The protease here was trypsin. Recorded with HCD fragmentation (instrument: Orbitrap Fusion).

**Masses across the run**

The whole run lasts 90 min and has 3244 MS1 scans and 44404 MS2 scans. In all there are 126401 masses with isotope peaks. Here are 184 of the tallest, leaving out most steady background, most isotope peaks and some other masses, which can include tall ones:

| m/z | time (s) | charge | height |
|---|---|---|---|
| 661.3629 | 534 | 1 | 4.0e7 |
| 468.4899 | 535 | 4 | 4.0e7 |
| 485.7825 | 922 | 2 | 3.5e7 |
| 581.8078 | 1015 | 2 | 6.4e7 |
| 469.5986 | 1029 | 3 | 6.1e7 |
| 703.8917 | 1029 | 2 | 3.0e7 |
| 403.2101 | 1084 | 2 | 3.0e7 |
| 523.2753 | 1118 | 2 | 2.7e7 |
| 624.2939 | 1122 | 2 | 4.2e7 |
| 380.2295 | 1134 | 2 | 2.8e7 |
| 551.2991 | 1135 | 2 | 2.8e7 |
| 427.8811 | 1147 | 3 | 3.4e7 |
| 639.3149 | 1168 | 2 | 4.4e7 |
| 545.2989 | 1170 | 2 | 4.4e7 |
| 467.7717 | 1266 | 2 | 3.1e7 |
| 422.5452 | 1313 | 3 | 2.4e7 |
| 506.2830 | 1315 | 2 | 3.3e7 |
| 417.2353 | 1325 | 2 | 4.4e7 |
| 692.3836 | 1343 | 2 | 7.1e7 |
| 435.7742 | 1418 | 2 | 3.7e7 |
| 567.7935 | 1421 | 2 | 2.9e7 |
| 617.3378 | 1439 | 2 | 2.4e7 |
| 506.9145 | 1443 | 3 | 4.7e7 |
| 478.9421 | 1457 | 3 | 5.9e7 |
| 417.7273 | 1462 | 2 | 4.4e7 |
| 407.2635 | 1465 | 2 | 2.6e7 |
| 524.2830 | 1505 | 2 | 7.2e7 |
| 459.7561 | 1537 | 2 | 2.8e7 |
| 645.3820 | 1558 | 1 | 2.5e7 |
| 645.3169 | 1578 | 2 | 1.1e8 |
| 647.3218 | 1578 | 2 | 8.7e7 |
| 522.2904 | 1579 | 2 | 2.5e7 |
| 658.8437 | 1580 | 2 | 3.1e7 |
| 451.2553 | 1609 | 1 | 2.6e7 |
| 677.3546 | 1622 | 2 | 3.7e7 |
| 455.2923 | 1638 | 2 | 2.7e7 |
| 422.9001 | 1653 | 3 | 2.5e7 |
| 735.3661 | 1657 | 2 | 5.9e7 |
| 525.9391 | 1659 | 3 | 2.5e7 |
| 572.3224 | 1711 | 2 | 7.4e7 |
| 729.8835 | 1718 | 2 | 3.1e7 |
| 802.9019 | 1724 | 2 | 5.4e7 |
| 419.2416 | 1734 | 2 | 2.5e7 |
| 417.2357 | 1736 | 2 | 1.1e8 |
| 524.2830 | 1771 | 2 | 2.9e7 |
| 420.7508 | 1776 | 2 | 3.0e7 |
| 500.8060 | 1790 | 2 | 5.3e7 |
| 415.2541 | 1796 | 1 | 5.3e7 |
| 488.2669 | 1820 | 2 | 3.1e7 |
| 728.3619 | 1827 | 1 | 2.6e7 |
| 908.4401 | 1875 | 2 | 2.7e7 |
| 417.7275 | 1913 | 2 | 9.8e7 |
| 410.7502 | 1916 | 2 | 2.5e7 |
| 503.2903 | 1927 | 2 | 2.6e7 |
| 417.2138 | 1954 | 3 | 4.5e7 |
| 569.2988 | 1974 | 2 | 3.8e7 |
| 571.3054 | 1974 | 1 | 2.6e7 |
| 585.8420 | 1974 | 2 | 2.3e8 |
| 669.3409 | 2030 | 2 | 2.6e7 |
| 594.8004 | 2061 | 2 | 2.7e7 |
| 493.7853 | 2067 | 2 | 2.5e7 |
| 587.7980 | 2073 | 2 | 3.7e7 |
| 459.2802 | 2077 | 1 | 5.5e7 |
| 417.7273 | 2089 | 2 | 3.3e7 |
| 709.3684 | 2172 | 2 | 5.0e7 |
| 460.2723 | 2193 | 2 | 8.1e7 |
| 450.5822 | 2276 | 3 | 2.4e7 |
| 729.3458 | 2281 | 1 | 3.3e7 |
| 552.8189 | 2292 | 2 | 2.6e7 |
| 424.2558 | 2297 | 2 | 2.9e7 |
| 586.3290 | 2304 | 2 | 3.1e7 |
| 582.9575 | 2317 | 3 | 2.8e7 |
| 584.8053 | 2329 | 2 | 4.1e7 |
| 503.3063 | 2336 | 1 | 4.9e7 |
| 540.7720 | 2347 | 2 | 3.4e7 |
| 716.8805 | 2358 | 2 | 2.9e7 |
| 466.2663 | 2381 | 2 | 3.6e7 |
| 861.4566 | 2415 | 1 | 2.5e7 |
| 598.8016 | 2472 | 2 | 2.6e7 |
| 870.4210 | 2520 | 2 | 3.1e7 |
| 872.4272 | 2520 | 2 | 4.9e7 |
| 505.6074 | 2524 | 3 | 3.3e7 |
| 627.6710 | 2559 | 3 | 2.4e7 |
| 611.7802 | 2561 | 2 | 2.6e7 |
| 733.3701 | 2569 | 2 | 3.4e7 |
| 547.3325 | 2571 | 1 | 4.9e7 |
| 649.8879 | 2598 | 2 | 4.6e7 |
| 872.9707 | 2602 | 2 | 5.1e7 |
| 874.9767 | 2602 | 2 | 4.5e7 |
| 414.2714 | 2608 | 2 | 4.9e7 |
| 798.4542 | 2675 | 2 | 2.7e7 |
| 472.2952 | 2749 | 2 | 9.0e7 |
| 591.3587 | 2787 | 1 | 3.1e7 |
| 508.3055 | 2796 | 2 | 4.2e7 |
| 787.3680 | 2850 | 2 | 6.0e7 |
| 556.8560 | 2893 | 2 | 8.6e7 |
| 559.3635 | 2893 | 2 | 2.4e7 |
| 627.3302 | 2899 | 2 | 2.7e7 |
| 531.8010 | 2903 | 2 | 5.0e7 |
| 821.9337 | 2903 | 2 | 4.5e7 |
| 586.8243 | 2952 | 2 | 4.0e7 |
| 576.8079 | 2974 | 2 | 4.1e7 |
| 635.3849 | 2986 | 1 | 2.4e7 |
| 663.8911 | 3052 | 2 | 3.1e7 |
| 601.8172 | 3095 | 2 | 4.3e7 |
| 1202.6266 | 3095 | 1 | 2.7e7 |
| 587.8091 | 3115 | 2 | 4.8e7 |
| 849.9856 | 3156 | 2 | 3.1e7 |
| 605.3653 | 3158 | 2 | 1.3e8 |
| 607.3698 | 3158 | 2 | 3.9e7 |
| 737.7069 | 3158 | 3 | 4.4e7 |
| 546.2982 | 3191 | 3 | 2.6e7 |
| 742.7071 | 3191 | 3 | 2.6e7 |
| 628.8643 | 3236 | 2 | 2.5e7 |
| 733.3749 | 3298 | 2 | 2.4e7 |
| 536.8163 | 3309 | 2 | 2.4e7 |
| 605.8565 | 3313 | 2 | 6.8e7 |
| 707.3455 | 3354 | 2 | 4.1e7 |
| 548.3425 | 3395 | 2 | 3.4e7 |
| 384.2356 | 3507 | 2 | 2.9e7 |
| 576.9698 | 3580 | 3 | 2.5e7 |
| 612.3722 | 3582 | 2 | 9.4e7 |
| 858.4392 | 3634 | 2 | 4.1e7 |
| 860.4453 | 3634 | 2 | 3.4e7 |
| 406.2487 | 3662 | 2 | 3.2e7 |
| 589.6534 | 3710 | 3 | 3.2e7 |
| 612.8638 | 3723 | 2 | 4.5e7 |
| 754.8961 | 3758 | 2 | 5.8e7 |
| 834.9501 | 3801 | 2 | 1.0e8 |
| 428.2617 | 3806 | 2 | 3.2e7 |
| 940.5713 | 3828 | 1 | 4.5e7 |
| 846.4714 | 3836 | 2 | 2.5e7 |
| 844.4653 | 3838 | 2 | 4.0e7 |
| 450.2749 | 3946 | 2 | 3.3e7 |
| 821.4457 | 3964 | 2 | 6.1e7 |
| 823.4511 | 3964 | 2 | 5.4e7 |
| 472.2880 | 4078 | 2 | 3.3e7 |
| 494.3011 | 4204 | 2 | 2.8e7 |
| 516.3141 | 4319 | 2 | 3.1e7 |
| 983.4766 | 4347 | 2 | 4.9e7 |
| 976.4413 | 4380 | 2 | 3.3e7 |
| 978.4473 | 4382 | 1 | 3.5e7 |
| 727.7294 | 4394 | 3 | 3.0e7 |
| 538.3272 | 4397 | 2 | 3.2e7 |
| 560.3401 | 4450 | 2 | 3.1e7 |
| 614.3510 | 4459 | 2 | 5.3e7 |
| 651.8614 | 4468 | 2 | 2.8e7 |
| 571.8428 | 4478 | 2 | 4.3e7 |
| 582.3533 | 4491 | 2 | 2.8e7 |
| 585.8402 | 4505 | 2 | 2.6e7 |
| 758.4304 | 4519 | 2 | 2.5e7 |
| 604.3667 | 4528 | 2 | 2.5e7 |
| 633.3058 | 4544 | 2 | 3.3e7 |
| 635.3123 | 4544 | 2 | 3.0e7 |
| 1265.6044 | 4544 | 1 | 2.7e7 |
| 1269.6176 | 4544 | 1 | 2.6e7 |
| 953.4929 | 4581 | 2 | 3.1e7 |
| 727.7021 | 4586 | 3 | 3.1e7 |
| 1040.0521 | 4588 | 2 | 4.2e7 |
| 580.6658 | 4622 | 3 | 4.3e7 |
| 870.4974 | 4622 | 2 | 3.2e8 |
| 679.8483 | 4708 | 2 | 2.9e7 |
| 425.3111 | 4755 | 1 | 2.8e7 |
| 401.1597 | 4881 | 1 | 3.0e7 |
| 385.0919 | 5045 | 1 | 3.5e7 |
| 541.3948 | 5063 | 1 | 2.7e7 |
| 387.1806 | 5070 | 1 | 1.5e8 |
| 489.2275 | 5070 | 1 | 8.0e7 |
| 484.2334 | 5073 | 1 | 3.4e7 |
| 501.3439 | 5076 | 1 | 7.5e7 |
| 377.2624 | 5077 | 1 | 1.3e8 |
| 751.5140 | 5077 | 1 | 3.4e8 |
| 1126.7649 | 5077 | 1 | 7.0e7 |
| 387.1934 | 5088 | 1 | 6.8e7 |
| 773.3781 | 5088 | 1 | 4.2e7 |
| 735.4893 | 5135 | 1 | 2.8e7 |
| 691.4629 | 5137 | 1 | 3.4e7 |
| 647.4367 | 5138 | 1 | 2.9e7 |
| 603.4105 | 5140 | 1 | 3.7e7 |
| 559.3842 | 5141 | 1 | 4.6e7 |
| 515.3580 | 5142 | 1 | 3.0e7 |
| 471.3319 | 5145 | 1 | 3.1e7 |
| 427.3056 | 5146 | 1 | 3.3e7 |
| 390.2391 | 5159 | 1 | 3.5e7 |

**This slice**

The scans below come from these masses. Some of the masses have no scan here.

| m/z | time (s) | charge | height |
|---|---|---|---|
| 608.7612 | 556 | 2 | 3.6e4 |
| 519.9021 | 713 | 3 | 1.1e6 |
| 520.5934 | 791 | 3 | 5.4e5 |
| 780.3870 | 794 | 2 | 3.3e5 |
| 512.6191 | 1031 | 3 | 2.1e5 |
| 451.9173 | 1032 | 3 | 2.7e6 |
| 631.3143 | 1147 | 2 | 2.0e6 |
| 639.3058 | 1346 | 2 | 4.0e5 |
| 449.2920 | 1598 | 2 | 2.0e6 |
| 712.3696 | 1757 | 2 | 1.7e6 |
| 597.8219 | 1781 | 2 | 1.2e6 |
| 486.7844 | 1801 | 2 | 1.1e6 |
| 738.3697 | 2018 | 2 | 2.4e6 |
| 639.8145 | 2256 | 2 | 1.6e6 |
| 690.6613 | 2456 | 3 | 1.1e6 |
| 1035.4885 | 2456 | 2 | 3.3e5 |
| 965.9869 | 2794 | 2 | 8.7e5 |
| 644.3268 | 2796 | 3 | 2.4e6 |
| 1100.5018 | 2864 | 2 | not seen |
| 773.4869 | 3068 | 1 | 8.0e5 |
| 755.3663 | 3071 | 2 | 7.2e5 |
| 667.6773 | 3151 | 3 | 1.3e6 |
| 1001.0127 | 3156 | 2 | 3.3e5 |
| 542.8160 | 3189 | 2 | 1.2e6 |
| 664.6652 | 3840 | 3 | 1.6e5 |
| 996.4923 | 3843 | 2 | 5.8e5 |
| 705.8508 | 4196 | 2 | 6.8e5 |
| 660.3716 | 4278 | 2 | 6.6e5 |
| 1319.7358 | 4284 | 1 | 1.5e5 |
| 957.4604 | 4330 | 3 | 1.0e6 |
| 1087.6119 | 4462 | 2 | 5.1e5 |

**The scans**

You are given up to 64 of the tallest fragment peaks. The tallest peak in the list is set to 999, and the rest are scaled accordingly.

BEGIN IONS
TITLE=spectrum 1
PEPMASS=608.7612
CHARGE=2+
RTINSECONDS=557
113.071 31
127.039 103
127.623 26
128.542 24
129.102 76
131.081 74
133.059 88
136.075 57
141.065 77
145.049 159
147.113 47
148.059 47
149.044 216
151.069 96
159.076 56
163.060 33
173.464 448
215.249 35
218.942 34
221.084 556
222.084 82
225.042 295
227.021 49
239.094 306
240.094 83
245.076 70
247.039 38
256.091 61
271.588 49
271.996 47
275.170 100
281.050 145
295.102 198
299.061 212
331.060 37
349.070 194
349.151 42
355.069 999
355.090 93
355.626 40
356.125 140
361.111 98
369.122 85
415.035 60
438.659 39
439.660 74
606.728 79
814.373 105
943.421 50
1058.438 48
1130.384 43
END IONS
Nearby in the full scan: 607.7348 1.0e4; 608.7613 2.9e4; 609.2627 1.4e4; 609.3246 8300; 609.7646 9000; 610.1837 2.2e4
Peptide: GTDETM[+15.9949]QYGAK, probability 0.90
Annotated peaks: 129.102 (y_1-H2O), 131.081 (a_2), 136.075 (Imm-Y), 141.065 (b_2-H2O), 147.113 (y_1), 159.076 (b_2), 256.091 (b_3-H2O), 275.170 (y_3), 814.373 (y_7), 943.421 (y_8), 1058.438 (y_9)

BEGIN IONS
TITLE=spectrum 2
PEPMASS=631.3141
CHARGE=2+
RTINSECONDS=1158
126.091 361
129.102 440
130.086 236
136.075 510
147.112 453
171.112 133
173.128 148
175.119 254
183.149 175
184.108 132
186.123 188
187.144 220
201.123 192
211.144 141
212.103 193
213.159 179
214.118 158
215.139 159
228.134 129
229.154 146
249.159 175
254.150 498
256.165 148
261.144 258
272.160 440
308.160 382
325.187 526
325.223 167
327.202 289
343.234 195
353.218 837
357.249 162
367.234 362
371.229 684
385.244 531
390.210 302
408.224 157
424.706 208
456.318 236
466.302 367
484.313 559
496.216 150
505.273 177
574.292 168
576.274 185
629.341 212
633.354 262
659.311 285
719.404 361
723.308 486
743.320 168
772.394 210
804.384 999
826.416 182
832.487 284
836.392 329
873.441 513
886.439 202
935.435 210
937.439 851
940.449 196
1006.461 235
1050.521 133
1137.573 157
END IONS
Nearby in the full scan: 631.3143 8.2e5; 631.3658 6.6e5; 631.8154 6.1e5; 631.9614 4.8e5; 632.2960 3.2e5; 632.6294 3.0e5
Peptide: NPITIM[+15.9949]ADSGAR, probability 0.99
Annotated peaks: 175.119 (y_1), 184.108 (a_2), 212.103 (b_2), 308.160 (b_3-NH3), 325.187 (b_3), 390.210 (y_4), 408.224 (b_4-H2O), 574.292 (y_11++), 576.274 (y_6), 659.311 (y_7-CH4SO), 723.308 (y_7), 772.394 (y_8-CH4SO), 836.392 (y_8), 873.441 (y_9-CH4SO), 937.439 (y_9), 1050.521 (y_10)

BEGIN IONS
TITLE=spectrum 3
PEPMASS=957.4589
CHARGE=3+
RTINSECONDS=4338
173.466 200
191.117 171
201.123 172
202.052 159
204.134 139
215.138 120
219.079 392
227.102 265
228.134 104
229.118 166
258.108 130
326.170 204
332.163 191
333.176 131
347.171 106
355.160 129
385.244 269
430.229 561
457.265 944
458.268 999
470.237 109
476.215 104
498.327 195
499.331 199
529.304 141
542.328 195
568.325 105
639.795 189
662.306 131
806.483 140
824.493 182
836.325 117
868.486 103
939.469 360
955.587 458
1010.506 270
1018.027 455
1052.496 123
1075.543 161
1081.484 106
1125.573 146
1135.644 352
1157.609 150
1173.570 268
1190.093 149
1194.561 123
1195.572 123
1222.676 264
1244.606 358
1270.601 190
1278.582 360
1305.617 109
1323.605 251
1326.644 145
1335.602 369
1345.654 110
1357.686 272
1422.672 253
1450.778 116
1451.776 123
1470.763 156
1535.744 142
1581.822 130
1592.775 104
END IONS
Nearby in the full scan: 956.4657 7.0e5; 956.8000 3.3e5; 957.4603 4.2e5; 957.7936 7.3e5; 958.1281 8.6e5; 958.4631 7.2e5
Peptide: AM[+15.9949]LC[+57.0215]ETNPQEVMDLSPVAHLATIEGK, probability 0.90
Annotated peaks: 204.134 (y_2), 219.079 (b_2), 332.163 (b_3), 333.176 (y_3), 355.160 (internal-PQE), 568.325 (y_11++), 836.325 (b_7), 868.486 (y_8), 1018.027 (y_19++), 1125.573 (y_21++), 1135.644 (y_11), 1190.093 (y_22++), 1222.676 (y_12), 1326.644 (y_24++), 1450.778 (y_14), 1451.776 (y_14 isotope), 1581.822 (y_15)

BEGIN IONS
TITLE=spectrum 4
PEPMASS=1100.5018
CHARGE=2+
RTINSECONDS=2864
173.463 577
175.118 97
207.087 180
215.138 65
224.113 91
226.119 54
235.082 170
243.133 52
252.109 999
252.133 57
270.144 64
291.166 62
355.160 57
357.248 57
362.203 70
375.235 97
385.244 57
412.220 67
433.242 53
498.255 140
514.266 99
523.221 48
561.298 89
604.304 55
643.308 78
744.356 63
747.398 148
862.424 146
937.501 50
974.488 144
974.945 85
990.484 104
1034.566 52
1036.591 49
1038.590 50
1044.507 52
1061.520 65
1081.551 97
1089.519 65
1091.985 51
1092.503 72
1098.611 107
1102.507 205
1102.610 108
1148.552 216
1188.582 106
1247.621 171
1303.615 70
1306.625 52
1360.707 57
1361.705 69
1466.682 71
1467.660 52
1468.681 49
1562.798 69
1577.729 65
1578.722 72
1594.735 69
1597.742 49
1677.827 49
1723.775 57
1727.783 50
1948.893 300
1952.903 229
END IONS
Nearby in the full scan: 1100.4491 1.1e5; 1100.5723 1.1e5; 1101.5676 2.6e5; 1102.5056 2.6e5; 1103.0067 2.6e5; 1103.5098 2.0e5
Peptide: HNPQEQYDVDQLENDLSR, probability 0.99
Annotated peaks: 175.118 (y_1), 224.113 (a_2), 235.082 (b_2-NH3), 252.109 (b_2), 355.160 (internal-PQE), 375.235 (y_3), 604.304 (y_5), 643.308 (y_11-H2O++), 974.488 (y_8), 974.945 (y_16++), 1089.519 (y_9), 1091.985 (p-NH3++), 1188.582 (y_10), 1303.615 (y_11), 1466.682 (y_12), 1467.660 (b_12), 1594.735 (y_13), 1723.775 (y_14), 1948.893 (y_16)

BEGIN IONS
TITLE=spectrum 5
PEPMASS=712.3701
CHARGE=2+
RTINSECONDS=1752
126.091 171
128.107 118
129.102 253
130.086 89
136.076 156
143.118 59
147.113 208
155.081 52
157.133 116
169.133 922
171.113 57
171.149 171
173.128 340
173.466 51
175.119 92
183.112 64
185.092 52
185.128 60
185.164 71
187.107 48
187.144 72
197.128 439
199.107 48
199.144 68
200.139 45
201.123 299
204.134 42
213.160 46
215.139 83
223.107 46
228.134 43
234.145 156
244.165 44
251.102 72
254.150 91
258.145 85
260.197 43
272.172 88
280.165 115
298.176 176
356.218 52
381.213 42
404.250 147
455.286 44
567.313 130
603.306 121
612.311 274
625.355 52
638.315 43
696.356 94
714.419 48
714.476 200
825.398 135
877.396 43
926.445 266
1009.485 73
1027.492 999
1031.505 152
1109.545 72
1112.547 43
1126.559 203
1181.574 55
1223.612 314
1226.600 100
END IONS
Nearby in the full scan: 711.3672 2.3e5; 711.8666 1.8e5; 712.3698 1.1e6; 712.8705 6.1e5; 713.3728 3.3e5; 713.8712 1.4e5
Peptide: VTPVTTEEYGLSK, probability 0.99
Annotated peaks: 129.102 (y_1-H2O), 130.086 (y_1-NH3), 136.076 (Imm-Y), 143.118 (internal-GL-CO), 147.113 (y_1), 169.133 (internal-PV-CO), 171.113 (internal-GL), 173.128 (a_2), 183.112 (b_2-H2O), 197.128 (internal-PV), 199.107 (internal-TP), 201.123 (b_2), 234.145 (y_2), 258.145 (internal-GLS), 280.165 (b_3-H2O), 298.176 (b_3), 404.250 (y_4), 567.313 (y_5), 603.306 (y_11-H2O++), 612.311 (y_11++), 696.356 (y_6), 825.398 (y_7), 926.445 (y_8), 1009.485 (y_9-H2O), 1027.492 (y_9), 1126.559 (y_10), 1223.612 (y_11)

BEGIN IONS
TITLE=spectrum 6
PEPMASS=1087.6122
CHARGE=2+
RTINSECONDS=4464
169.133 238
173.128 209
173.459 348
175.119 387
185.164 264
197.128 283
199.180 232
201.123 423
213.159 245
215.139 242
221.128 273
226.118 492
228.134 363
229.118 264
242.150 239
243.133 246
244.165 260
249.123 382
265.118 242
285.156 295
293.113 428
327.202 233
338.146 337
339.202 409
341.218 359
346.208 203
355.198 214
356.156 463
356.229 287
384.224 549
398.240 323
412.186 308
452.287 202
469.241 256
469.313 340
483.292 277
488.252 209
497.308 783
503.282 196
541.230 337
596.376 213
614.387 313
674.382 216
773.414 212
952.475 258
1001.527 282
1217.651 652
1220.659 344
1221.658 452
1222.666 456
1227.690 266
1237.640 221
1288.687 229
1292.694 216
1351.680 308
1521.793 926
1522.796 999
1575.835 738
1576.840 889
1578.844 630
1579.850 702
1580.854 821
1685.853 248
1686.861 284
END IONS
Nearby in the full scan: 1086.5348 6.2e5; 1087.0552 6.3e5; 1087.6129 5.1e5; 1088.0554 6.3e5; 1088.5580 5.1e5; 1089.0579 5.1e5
Peptide: IVAGVGVPQITAIYDAASVAQK via the M+3 peak, probability 0.90
Annotated peaks: 185.164 (a_2), 213.159 (b_2), 341.218 (b_4), 346.208 (y_3), 469.313 (a_6), 497.308 (b_6), 596.376 (b_7), 674.382 (y_7), 952.475 (y_9), 1237.640 (y_12), 1575.835 (y_15), 1576.840 (y_15 isotope)

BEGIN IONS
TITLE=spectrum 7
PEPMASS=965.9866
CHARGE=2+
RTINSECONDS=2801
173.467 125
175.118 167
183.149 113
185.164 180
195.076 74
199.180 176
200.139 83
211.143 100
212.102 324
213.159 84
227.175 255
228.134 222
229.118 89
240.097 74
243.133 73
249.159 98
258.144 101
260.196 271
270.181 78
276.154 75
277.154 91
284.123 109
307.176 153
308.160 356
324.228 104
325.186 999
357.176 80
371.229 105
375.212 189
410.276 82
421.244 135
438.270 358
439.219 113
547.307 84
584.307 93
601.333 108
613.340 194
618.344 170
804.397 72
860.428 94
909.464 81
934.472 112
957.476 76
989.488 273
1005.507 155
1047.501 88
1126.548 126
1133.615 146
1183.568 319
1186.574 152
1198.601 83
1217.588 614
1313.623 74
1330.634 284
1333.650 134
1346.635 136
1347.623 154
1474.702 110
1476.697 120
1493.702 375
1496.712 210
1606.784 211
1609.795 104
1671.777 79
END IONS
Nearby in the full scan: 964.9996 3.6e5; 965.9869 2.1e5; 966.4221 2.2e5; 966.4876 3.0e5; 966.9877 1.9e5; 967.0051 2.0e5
Peptide: NPIIYFGHGAQDASAELK, probability 0.99
Annotated peaks: 183.149 (internal-PI-CO), 195.076 (b_2-NH3), 211.143 (internal-PI), 212.102 (b_2), 243.133 (internal-EL), 249.159 (internal-IY-CO), 260.196 (y_2), 277.154 (internal-IY), 307.176 (b_3-H2O), 308.160 (b_3-NH3), 324.228 (internal-PII), 325.186 (b_3), 371.229 (y_3-H2O), 410.276 (a_4), 421.244 (b_4-NH3), 438.270 (b_4), 547.307 (y_5), 584.307 (b_5-NH3), 601.333 (b_5), 618.344 (y_6), 957.476 (p-NH3++), 989.488 (y_10), 1126.548 (y_11), 1183.568 (y_12), 1198.601 (b_11), 1313.623 (b_12), 1330.634 (y_13), 1493.702 (y_14), 1606.784 (y_15), 1671.777 (b_16)
Probably co-isolated: LLVQQEPDASSFPNGGIR (2+), giving 175.118 (y_1), 227.175 (b_2), 613.340 (y_6), 934.472 (y_9), 1005.507 (y_10), 1217.588 (y_12), 1346.635 (y_13)

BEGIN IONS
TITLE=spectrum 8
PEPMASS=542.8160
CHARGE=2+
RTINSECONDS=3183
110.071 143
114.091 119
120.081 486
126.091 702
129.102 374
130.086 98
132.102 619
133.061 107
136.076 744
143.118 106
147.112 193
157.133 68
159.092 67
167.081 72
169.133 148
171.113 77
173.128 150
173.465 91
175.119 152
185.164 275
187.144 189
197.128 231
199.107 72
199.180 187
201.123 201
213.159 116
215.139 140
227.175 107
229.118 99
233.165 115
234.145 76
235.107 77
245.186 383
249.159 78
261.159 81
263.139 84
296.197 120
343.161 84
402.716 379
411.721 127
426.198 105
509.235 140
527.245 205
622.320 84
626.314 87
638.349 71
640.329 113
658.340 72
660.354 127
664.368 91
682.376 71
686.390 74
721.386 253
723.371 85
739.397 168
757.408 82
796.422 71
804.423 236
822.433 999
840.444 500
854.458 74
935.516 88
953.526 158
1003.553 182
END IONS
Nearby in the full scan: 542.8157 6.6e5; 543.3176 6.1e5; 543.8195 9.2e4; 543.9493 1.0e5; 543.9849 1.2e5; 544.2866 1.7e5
Peptide: VPVPTGSTTLL, probability 0.50; or VPVPTGSTTIL, probability 0.50
These differ only by I and L, which have the same mass.
Annotated peaks for the leading candidate: 114.091 (y_1-H2O), 132.102 (y_1), 169.133 (a_2), 197.128 (b_2), 227.175 (y_2-H2O), 245.186 (y_2), 296.197 (b_3), 343.161 (internal-PTGS), 638.349 (b_7), 721.386 (b_8-H2O), 739.397 (b_8), 822.433 (b_9-H2O), 840.444 (b_9), 935.516 (b_10-H2O), 953.526 (b_10)

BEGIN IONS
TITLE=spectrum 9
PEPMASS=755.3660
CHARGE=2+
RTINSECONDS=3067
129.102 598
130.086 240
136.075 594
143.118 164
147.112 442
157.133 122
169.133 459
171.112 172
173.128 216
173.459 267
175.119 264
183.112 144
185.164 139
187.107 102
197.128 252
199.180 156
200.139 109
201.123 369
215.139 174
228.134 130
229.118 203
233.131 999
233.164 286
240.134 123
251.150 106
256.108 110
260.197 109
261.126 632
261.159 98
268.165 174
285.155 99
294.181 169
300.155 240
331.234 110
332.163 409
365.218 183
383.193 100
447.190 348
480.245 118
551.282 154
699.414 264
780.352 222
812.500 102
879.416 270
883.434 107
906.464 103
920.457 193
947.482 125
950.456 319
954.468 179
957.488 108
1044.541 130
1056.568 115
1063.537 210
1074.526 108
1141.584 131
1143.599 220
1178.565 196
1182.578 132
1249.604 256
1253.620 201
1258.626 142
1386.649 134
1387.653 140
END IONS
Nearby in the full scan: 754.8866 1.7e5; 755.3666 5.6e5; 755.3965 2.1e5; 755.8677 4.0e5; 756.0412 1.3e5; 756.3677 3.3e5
Peptide: M[+15.9949]LADLAVNDADAFK, probability 0.99
Annotated peaks: 129.102 (y_1-H2O), 130.086 (y_1-NH3), 147.112 (y_1), 197.128 (b_2-CH4SO), 233.131 (a_2), 261.126 (b_2), 268.165 (b_3-CH4SO), 285.155 (internal-AVN), 294.181 (y_2), 300.155 (internal-LAD), 332.163 (b_3), 365.218 (y_3), 383.193 (b_4-CH4SO), 447.190 (b_4), 480.245 (y_4), 551.282 (y_5), 780.352 (y_7), 879.416 (y_8), 950.456 (y_9), 1063.537 (y_10), 1178.565 (y_11), 1249.604 (y_12)

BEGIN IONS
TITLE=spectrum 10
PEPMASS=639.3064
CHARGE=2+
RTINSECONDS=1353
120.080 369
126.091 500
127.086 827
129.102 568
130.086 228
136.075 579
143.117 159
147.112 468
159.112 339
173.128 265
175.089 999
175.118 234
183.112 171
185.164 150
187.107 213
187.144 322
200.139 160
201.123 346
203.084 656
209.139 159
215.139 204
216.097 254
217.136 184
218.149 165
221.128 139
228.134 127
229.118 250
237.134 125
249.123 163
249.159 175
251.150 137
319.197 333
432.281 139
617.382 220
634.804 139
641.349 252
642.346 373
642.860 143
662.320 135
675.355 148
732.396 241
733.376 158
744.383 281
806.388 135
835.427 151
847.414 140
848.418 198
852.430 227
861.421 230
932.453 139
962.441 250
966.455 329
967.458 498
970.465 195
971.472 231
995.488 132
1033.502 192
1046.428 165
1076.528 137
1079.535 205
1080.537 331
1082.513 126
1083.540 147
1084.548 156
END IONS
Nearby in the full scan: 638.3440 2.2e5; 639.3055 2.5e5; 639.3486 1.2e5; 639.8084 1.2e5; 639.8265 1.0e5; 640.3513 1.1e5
Peptide: AMIDNGDEITAK, probability 0.99
Annotated peaks: 129.102 (y_1-H2O), 130.086 (y_1-NH3), 147.112 (y_1), 175.089 (a_2), 200.139 (y_2-H2O), 201.123 (y_2-NH3), 203.084 (b_2), 218.149 (y_2), 319.197 (y_3), 432.281 (y_4), 733.376 (y_7), 847.414 (y_8), 962.441 (y_9)
Probably co-isolated: RGAVYQGEATNL (2+), giving 675.355 (b_6), 861.421 (b_8), 932.453 (b_9), 1033.502 (b_10)

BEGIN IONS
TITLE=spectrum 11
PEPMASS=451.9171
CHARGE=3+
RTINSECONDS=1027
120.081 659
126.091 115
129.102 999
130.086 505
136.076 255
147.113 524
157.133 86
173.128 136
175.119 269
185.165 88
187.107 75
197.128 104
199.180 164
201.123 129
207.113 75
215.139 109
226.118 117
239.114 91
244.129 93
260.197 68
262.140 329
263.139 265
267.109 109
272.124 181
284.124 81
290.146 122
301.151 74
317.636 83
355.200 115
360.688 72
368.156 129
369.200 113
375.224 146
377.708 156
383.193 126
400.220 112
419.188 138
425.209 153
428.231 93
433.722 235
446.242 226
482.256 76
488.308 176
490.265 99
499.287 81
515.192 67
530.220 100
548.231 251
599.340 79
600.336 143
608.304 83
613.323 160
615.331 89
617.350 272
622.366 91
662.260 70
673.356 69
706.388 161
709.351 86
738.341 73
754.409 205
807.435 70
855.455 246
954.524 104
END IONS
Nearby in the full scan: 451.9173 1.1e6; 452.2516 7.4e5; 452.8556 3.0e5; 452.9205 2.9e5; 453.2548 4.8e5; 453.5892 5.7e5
Peptide: KGDVVTHELLDK, probability 0.50; or KGDVVTHEILDK, probability 0.50
These differ only by I and L, which have the same mass.
Annotated peaks for the leading candidate: 129.102 (y_1-H2O), 130.086 (y_1-NH3), 147.113 (y_1), 173.128 (internal-VT-CO), 201.123 (internal-VT), 239.114 (internal-TH), 244.129 (y_2-H2O), 262.140 (y_2), 267.109 (internal-HE), 272.124 (internal-GDV), 284.124 (b_3-NH3), 301.151 (b_3), 360.688 (b_7-NH3++), 369.200 (b_7++), 375.224 (y_3), 377.708 (y_6++), 383.193 (b_4-NH3), 400.220 (b_4), 425.209 (b_8-NH3++), 428.231 (y_7++), 433.722 (b_8++), 446.242 (p-NH3+++), 482.256 (b_5-NH3), 488.308 (y_4), 490.265 (b_9++), 499.287 (b_5), 599.340 (y_5-H2O), 600.336 (b_6), 613.323 (y_11++), 617.350 (y_5), 754.409 (y_6), 855.455 (y_7), 954.524 (y_8)
Probably co-isolated: TEHM[+15.9949]FFEEDR (3+), giving 175.119 (y_1), 290.146 (y_2), 368.156 (b_3), 419.188 (y_3), 515.192 (b_4), 548.231 (y_4), 662.260 (b_5)

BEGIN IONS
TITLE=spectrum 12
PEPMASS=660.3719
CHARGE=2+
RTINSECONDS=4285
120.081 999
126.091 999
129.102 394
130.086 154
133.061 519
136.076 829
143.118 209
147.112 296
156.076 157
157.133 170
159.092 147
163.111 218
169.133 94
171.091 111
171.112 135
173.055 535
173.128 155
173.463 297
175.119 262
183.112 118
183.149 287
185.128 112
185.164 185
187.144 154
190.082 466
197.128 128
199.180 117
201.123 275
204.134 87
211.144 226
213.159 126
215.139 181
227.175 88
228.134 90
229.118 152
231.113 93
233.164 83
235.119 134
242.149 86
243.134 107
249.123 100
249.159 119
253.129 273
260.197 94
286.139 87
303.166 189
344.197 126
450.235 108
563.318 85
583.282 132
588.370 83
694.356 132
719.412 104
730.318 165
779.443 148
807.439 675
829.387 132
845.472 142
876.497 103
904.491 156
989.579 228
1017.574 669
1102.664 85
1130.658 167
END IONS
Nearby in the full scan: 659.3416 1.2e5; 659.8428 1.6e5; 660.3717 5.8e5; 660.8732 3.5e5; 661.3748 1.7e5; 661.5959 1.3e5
Peptide: LPPGPTPFPIIGN, probability 0.99
Annotated peaks: 120.081 (Imm-F), 133.061 (y_1), 173.055 (y_2-NH3), 183.149 (a_2), 190.082 (y_2), 211.144 (b_2), 286.139 (y_3-NH3), 303.166 (y_3), 450.235 (internal-PPGPT), 563.318 (b_6), 779.443 (a_8), 807.439 (b_8), 876.497 (a_9), 904.491 (b_9), 989.579 (a_10), 1017.574 (b_10), 1102.664 (a_11), 1130.658 (b_11)

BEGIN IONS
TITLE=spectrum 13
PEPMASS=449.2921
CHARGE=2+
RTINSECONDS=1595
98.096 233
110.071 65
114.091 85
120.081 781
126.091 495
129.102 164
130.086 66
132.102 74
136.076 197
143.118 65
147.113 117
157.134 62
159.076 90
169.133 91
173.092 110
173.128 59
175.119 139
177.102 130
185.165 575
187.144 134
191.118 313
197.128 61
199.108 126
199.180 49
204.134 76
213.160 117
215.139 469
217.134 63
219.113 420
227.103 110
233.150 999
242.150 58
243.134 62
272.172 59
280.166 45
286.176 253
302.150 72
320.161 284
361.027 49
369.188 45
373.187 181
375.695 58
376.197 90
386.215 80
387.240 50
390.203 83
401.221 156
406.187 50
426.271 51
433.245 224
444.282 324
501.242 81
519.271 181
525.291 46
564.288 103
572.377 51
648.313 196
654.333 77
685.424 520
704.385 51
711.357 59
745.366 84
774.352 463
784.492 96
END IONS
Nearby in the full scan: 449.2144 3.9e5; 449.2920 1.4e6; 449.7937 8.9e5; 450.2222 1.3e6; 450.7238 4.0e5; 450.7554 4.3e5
Peptide: IVGALPTVK, probability 0.99
Annotated peaks: 129.102 (y_1-H2O), 130.086 (y_1-NH3), 147.113 (y_1), 185.165 (a_2), 213.160 (b_2), 426.271 (y_4-H2O), 444.282 (y_4), 685.424 (y_7), 784.492 (y_8)

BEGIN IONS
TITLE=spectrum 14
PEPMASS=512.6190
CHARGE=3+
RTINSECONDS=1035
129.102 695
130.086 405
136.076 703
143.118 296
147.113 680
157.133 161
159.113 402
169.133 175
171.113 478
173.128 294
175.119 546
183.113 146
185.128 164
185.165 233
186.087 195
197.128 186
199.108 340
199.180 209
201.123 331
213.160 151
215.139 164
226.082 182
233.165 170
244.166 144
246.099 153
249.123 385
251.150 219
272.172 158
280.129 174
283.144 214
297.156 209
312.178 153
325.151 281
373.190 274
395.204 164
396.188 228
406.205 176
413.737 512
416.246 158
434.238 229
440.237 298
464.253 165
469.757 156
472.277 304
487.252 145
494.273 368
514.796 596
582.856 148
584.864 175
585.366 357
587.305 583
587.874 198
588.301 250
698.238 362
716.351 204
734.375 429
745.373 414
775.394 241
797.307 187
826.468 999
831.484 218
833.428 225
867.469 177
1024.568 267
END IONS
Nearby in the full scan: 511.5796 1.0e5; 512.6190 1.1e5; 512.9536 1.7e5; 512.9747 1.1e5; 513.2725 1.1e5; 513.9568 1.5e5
Peptide: QNVAVPTPEKPVEK, probability 0.90
Annotated peaks: 129.102 (y_1-H2O), 130.086 (y_1-NH3), 147.113 (y_1), 226.082 (b_2-NH3), 325.151 (b_3-NH3), 395.204 (b_4-H2O), 396.188 (b_4-NH3), 413.737 (y_7++), 472.277 (y_4), 494.273 (b_5-H2O), 826.468 (y_7), 1024.568 (y_9)

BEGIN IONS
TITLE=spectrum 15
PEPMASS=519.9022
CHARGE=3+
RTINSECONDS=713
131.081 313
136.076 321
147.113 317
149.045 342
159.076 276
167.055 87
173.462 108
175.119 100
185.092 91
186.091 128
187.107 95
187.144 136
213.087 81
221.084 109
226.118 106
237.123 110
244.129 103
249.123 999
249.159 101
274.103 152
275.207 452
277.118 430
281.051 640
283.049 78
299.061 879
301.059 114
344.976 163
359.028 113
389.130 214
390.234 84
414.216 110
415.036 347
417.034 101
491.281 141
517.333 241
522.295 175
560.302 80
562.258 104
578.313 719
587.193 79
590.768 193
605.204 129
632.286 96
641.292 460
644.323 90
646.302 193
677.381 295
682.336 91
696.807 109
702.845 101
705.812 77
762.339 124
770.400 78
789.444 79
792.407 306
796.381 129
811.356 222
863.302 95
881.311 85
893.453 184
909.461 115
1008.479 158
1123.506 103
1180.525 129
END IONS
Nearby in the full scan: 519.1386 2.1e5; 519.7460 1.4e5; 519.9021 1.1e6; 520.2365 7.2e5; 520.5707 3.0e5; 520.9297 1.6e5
Peptide: unidentified

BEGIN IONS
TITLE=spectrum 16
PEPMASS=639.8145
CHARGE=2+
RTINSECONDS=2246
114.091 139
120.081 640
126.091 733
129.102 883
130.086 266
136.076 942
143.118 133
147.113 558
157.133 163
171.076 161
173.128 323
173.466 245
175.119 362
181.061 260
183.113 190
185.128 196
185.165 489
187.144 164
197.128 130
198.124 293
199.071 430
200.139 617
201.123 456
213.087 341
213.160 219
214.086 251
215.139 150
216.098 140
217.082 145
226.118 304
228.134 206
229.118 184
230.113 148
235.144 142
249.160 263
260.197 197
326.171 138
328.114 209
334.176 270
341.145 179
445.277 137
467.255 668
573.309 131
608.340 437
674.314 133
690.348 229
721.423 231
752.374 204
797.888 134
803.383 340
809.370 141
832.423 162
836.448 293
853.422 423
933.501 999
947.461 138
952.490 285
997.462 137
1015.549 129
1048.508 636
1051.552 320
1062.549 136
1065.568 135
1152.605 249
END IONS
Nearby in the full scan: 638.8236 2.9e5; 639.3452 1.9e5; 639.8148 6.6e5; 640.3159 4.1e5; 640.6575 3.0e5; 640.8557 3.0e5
Peptide: ESEPDIYNAIK, probability 0.99
Annotated peaks: 129.102 (y_1-H2O), 130.086 (y_1-NH3), 136.076 (Imm-Y), 147.113 (y_1), 199.071 (b_2-H2O), 217.082 (b_2), 260.197 (y_2), 326.171 (internal-PDI), 328.114 (b_3-H2O), 445.277 (y_4), 467.255 (y_8++), 608.340 (y_5), 674.314 (internal-PDIYNA), 721.423 (y_6), 836.448 (y_7), 933.501 (y_8), 1062.549 (y_9)

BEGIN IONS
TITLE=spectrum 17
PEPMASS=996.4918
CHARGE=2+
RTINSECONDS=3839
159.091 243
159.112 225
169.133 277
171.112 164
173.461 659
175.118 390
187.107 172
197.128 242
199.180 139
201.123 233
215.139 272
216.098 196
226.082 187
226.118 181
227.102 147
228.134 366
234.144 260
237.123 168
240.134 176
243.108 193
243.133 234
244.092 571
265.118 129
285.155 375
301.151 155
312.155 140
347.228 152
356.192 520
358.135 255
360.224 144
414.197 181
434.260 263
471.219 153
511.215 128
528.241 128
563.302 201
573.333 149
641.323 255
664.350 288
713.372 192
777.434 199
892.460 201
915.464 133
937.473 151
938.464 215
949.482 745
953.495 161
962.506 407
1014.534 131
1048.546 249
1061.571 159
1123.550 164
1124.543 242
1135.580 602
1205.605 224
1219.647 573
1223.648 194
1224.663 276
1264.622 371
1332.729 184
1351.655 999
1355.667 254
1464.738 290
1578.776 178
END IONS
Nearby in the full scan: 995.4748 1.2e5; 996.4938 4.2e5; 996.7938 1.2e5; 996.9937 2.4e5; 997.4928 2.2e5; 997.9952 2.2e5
Peptide: AVNENLSESVGDLTESLSK, probability 0.99
Annotated peaks: 171.112 (b_2), 234.144 (y_2), 285.155 (b_3), 347.228 (y_3), 358.135 (internal-NEN), 414.197 (b_4), 434.260 (y_4), 471.219 (internal-NENL), 511.215 (b_5-NH3), 528.241 (b_5), 563.302 (y_5), 641.323 (b_6), 664.350 (y_6), 777.434 (y_7), 892.460 (y_8), 949.482 (y_9), 1048.546 (y_10), 1135.580 (y_11), 1264.622 (y_12), 1351.655 (y_13), 1464.738 (y_14), 1578.776 (y_15)

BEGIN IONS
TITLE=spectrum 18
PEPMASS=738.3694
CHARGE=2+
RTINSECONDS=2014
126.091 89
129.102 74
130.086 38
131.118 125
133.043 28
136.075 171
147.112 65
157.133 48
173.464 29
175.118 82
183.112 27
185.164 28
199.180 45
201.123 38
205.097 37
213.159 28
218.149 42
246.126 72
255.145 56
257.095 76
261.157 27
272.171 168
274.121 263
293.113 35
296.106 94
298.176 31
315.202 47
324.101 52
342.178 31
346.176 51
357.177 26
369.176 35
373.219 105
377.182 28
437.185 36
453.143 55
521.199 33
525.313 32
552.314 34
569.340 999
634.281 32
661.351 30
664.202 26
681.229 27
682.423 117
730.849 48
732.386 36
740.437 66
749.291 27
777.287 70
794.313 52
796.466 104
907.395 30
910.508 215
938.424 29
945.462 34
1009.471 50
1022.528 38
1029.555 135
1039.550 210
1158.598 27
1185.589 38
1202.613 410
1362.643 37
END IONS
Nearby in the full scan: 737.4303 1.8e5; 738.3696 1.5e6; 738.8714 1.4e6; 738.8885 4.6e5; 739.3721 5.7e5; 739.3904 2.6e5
Peptide: unknown

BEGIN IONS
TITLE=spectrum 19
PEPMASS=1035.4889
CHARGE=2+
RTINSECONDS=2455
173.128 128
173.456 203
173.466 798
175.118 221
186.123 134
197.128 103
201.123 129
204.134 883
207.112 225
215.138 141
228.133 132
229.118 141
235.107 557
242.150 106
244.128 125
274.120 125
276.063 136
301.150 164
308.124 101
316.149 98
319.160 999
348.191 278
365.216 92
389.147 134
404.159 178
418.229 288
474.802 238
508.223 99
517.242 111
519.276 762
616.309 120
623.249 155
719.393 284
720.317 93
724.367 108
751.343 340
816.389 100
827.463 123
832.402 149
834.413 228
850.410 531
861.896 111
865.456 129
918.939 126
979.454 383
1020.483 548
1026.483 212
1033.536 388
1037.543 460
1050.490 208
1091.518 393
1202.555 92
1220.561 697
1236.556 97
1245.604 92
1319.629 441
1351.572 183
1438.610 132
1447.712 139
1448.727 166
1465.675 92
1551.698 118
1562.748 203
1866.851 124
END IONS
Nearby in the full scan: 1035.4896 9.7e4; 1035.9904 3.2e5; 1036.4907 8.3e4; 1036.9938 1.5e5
Peptide: YALC[+57.0215]DKVEAGEDSITVDGK, probability 0.99
Annotated peaks: 173.128 (internal-SI-CO), 186.123 (y_2-H2O), 197.128 (internal-IT-H2O), 201.123 (internal-SI), 204.134 (y_2), 207.112 (a_2), 215.138 (internal-IT), 229.118 (internal-VE), 235.107 (b_2), 244.128 (internal-DK), 274.120 (internal-LC[+57.0215]), 276.063 (internal-C[+57.0215]D), 301.150 (y_3-H2O), 316.149 (internal-DSI), 319.160 (y_3), 348.191 (b_3), 389.147 (internal-LC[+57.0215]D), 404.159 (internal-C[+57.0215]DK), 418.229 (y_4), 508.223 (b_4), 517.242 (internal-LC[+57.0215]DK), 519.276 (y_5), 623.249 (b_5), 719.393 (y_7), 724.367 (y_14++), 751.343 (b_6), 832.402 (b_7-H2O), 834.413 (y_8), 850.410 (b_7), 861.896 (y_16++), 979.454 (b_8), 1020.483 (y_10), 1026.483 (p-H2O++), 1050.490 (b_9), 1091.518 (y_11), 1202.555 (y_12-H2O), 1220.561 (y_12), 1236.556 (b_11), 1319.629 (y_13), 1351.572 (b_12), 1438.610 (b_13), 1447.712 (y_14), 1448.727 (y_14 isotope), 1551.698 (b_14), 1562.748 (y_15), 1866.851 (b_17)

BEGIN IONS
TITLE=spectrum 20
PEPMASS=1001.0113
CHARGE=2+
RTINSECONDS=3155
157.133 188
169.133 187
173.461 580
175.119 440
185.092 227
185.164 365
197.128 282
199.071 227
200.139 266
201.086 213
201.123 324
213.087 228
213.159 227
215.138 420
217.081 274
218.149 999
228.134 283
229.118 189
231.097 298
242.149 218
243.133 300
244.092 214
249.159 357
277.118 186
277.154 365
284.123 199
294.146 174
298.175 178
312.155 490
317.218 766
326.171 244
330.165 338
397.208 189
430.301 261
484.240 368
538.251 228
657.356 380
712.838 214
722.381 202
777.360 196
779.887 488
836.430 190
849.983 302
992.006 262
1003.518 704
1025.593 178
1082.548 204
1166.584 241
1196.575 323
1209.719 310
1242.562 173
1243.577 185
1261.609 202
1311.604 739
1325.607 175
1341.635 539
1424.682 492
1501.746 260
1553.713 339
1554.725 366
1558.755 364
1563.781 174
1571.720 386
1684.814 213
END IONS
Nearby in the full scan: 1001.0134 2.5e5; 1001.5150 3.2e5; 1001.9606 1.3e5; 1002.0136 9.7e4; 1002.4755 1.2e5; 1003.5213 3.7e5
Peptide: ESLLGPTHEETFTEIVAK, probability 0.99
Annotated peaks: 185.164 (internal-IV-CO), 199.071 (b_2-H2O), 200.139 (y_2-H2O), 201.123 (y_2-NH3), 213.087 (internal-ET-H2O), 213.159 (internal-IV), 215.138 (internal-EI-CO), 217.081 (b_2), 218.149 (y_2), 231.097 (internal-ET), 243.133 (internal-EI), 312.155 (b_3-H2O), 317.218 (y_3), 330.165 (b_3), 430.301 (y_4), 538.251 (b_10-H2O++), 712.838 (b_13-H2O++), 777.360 (b_14-H2O++), 779.887 (y_14++), 836.430 (y_15++), 992.006 (p-H2O++), 1166.584 (y_10), 1341.635 (b_12), 1501.746 (y_13), 1553.713 (b_14-H2O), 1554.725 (b_14-H2O isotope), 1571.720 (b_14), 1684.814 (b_15)

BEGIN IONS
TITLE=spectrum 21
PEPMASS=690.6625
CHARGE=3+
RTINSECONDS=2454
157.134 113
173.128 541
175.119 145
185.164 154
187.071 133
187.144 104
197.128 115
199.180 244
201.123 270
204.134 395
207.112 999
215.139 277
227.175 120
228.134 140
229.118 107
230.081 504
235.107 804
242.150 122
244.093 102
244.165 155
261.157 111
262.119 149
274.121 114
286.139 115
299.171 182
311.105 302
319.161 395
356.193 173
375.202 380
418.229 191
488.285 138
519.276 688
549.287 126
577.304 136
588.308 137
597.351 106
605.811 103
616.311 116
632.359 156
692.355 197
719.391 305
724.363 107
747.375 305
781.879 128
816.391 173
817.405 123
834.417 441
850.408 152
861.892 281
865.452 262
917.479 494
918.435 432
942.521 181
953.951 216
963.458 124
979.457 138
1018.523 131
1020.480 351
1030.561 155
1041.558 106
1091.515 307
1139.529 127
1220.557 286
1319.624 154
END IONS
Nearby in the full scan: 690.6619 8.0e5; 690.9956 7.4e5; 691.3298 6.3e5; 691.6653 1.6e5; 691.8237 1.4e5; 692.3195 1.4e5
The same neutral mass as scan 19, in a different charge state and at about the same time. Shared peaks include scan 19's y_7, y_8, y_10, y_11, y_12, y_13, y_14++ and y_16++.
Peptide: YALC[+57.0215]DKVEAGEDSITVDGK, probability 0.99
Annotated peaks: 173.128 (internal-SI-CO), 187.071 (internal-GE), 187.144 (internal-IT-CO), 197.128 (internal-IT-H2O), 201.123 (internal-SI), 204.134 (y_2), 207.112 (a_2), 215.139 (internal-IT), 229.118 (internal-VE), 235.107 (b_2), 274.121 (internal-LC[+57.0215]), 319.161 (y_3), 418.229 (y_4), 519.276 (y_5), 632.359 (y_6), 719.391 (y_7), 724.363 (y_14++), 781.879 (y_15++), 834.417 (y_8), 850.408 (b_7), 861.892 (y_16++), 918.435 (y_17++), 953.951 (y_18++), 963.458 (y_9), 979.457 (b_8), 1020.480 (y_10), 1091.515 (y_11), 1220.557 (y_12), 1319.624 (y_13)

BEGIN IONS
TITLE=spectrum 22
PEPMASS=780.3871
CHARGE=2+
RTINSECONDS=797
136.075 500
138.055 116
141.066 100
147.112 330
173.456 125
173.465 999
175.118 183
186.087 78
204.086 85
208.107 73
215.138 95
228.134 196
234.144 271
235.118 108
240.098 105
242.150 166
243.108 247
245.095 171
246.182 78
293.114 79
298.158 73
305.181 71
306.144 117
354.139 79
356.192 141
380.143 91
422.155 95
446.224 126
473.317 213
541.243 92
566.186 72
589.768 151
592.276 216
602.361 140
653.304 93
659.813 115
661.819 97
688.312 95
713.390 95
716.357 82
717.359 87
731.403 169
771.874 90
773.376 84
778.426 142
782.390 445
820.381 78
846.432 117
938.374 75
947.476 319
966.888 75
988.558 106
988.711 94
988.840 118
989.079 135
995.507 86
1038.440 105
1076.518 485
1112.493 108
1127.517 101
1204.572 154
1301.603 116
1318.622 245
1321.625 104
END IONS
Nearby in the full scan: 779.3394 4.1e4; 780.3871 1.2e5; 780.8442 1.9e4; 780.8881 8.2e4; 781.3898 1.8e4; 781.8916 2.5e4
Peptide: GAINQETDEEGLRK, probability 0.99
Annotated peaks: 147.112 (y_1), 242.150 (b_3), 356.192 (b_4), 473.317 (y_4), 602.361 (y_5), 659.813 (y_11++), 713.390 (y_6-H2O), 716.357 (y_12++), 731.403 (y_6), 771.874 (p-NH3++), 846.432 (y_7), 947.476 (y_8), 1076.518 (y_9), 1204.572 (y_10), 1301.603 (y_11-NH3), 1318.622 (y_11)

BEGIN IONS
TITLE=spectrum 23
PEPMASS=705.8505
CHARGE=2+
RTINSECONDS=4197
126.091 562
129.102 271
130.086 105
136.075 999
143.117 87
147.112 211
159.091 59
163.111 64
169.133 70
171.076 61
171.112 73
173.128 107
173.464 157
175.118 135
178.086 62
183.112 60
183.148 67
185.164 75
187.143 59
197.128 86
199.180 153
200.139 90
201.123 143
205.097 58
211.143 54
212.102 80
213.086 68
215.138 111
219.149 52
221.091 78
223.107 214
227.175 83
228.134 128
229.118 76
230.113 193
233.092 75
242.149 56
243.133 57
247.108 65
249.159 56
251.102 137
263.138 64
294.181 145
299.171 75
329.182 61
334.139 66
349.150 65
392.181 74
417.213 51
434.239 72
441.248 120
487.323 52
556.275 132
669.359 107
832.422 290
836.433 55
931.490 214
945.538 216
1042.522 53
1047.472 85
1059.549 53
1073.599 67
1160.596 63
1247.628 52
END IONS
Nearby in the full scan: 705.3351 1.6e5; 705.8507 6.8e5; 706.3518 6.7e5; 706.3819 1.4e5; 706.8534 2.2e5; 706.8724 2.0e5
Peptide: YSTQVYLDFFK, probability 0.99
Annotated peaks: 129.102 (y_1-H2O), 130.086 (y_1-NH3), 136.075 (Imm-Y), 147.112 (y_1), 223.107 (a_2), 233.092 (b_2-H2O), 251.102 (b_2), 294.181 (y_2), 329.182 (internal-TQV), 334.139 (b_3-H2O), 392.181 (internal-YLD), 441.248 (y_3), 556.275 (y_4), 669.359 (y_5), 832.422 (y_6), 931.490 (y_7), 1042.522 (y_8-NH3), 1059.549 (y_8), 1160.596 (y_9), 1247.628 (y_10)

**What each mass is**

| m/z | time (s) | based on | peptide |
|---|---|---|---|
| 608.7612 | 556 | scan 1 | GTDETM[+15.9949]QYGAK |
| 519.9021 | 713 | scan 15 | no label |
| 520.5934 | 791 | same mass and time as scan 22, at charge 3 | GAINQETDEEGLRK |
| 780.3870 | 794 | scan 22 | GAINQETDEEGLRK |
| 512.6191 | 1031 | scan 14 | QNVAVPTPEKPVEK |
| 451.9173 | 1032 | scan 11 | KGDVVTHELLDK (I or L uncertain) |
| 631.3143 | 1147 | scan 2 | NPITIM[+15.9949]ADSGAR |
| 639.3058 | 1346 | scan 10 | AMIDNGDEITAK |
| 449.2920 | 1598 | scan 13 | IVGALPTVK |
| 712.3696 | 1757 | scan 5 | VTPVTTEEYGLSK |
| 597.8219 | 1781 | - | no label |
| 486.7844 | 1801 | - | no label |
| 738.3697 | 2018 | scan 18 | no label |
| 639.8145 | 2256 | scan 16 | ESEPDIYNAIK |
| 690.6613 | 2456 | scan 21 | YALC[+57.0215]DKVEAGEDSITVDGK |
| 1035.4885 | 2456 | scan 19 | YALC[+57.0215]DKVEAGEDSITVDGK |
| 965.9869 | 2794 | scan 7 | NPIIYFGHGAQDASAELK |
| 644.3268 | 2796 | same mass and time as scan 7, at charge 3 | NPIIYFGHGAQDASAELK |
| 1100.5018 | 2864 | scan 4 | HNPQEQYDVDQLENDLSR |
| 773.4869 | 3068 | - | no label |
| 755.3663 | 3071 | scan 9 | M[+15.9949]LADLAVNDADAFK |
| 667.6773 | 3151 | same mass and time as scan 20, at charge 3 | ESLLGPTHEETFTEIVAK |
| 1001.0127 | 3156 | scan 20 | ESLLGPTHEETFTEIVAK |
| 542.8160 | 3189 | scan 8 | VPVPTGSTTLL (I or L uncertain) |
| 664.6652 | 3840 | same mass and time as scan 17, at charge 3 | AVNENLSESVGDLTESLSK |
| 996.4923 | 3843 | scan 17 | AVNENLSESVGDLTESLSK |
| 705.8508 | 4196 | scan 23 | YSTQVYLDFFK |
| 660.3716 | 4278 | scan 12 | LPPGPTPFPIIGN |
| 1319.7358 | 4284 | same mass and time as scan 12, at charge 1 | LPPGPTPFPIIGN |
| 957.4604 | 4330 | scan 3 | AM[+15.9949]LC[+57.0215]ETNPQEVMDLSPVAHLATIEGK |
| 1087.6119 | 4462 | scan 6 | IVAGVGVPQITAIYDAASVAQK via the M+3 peak |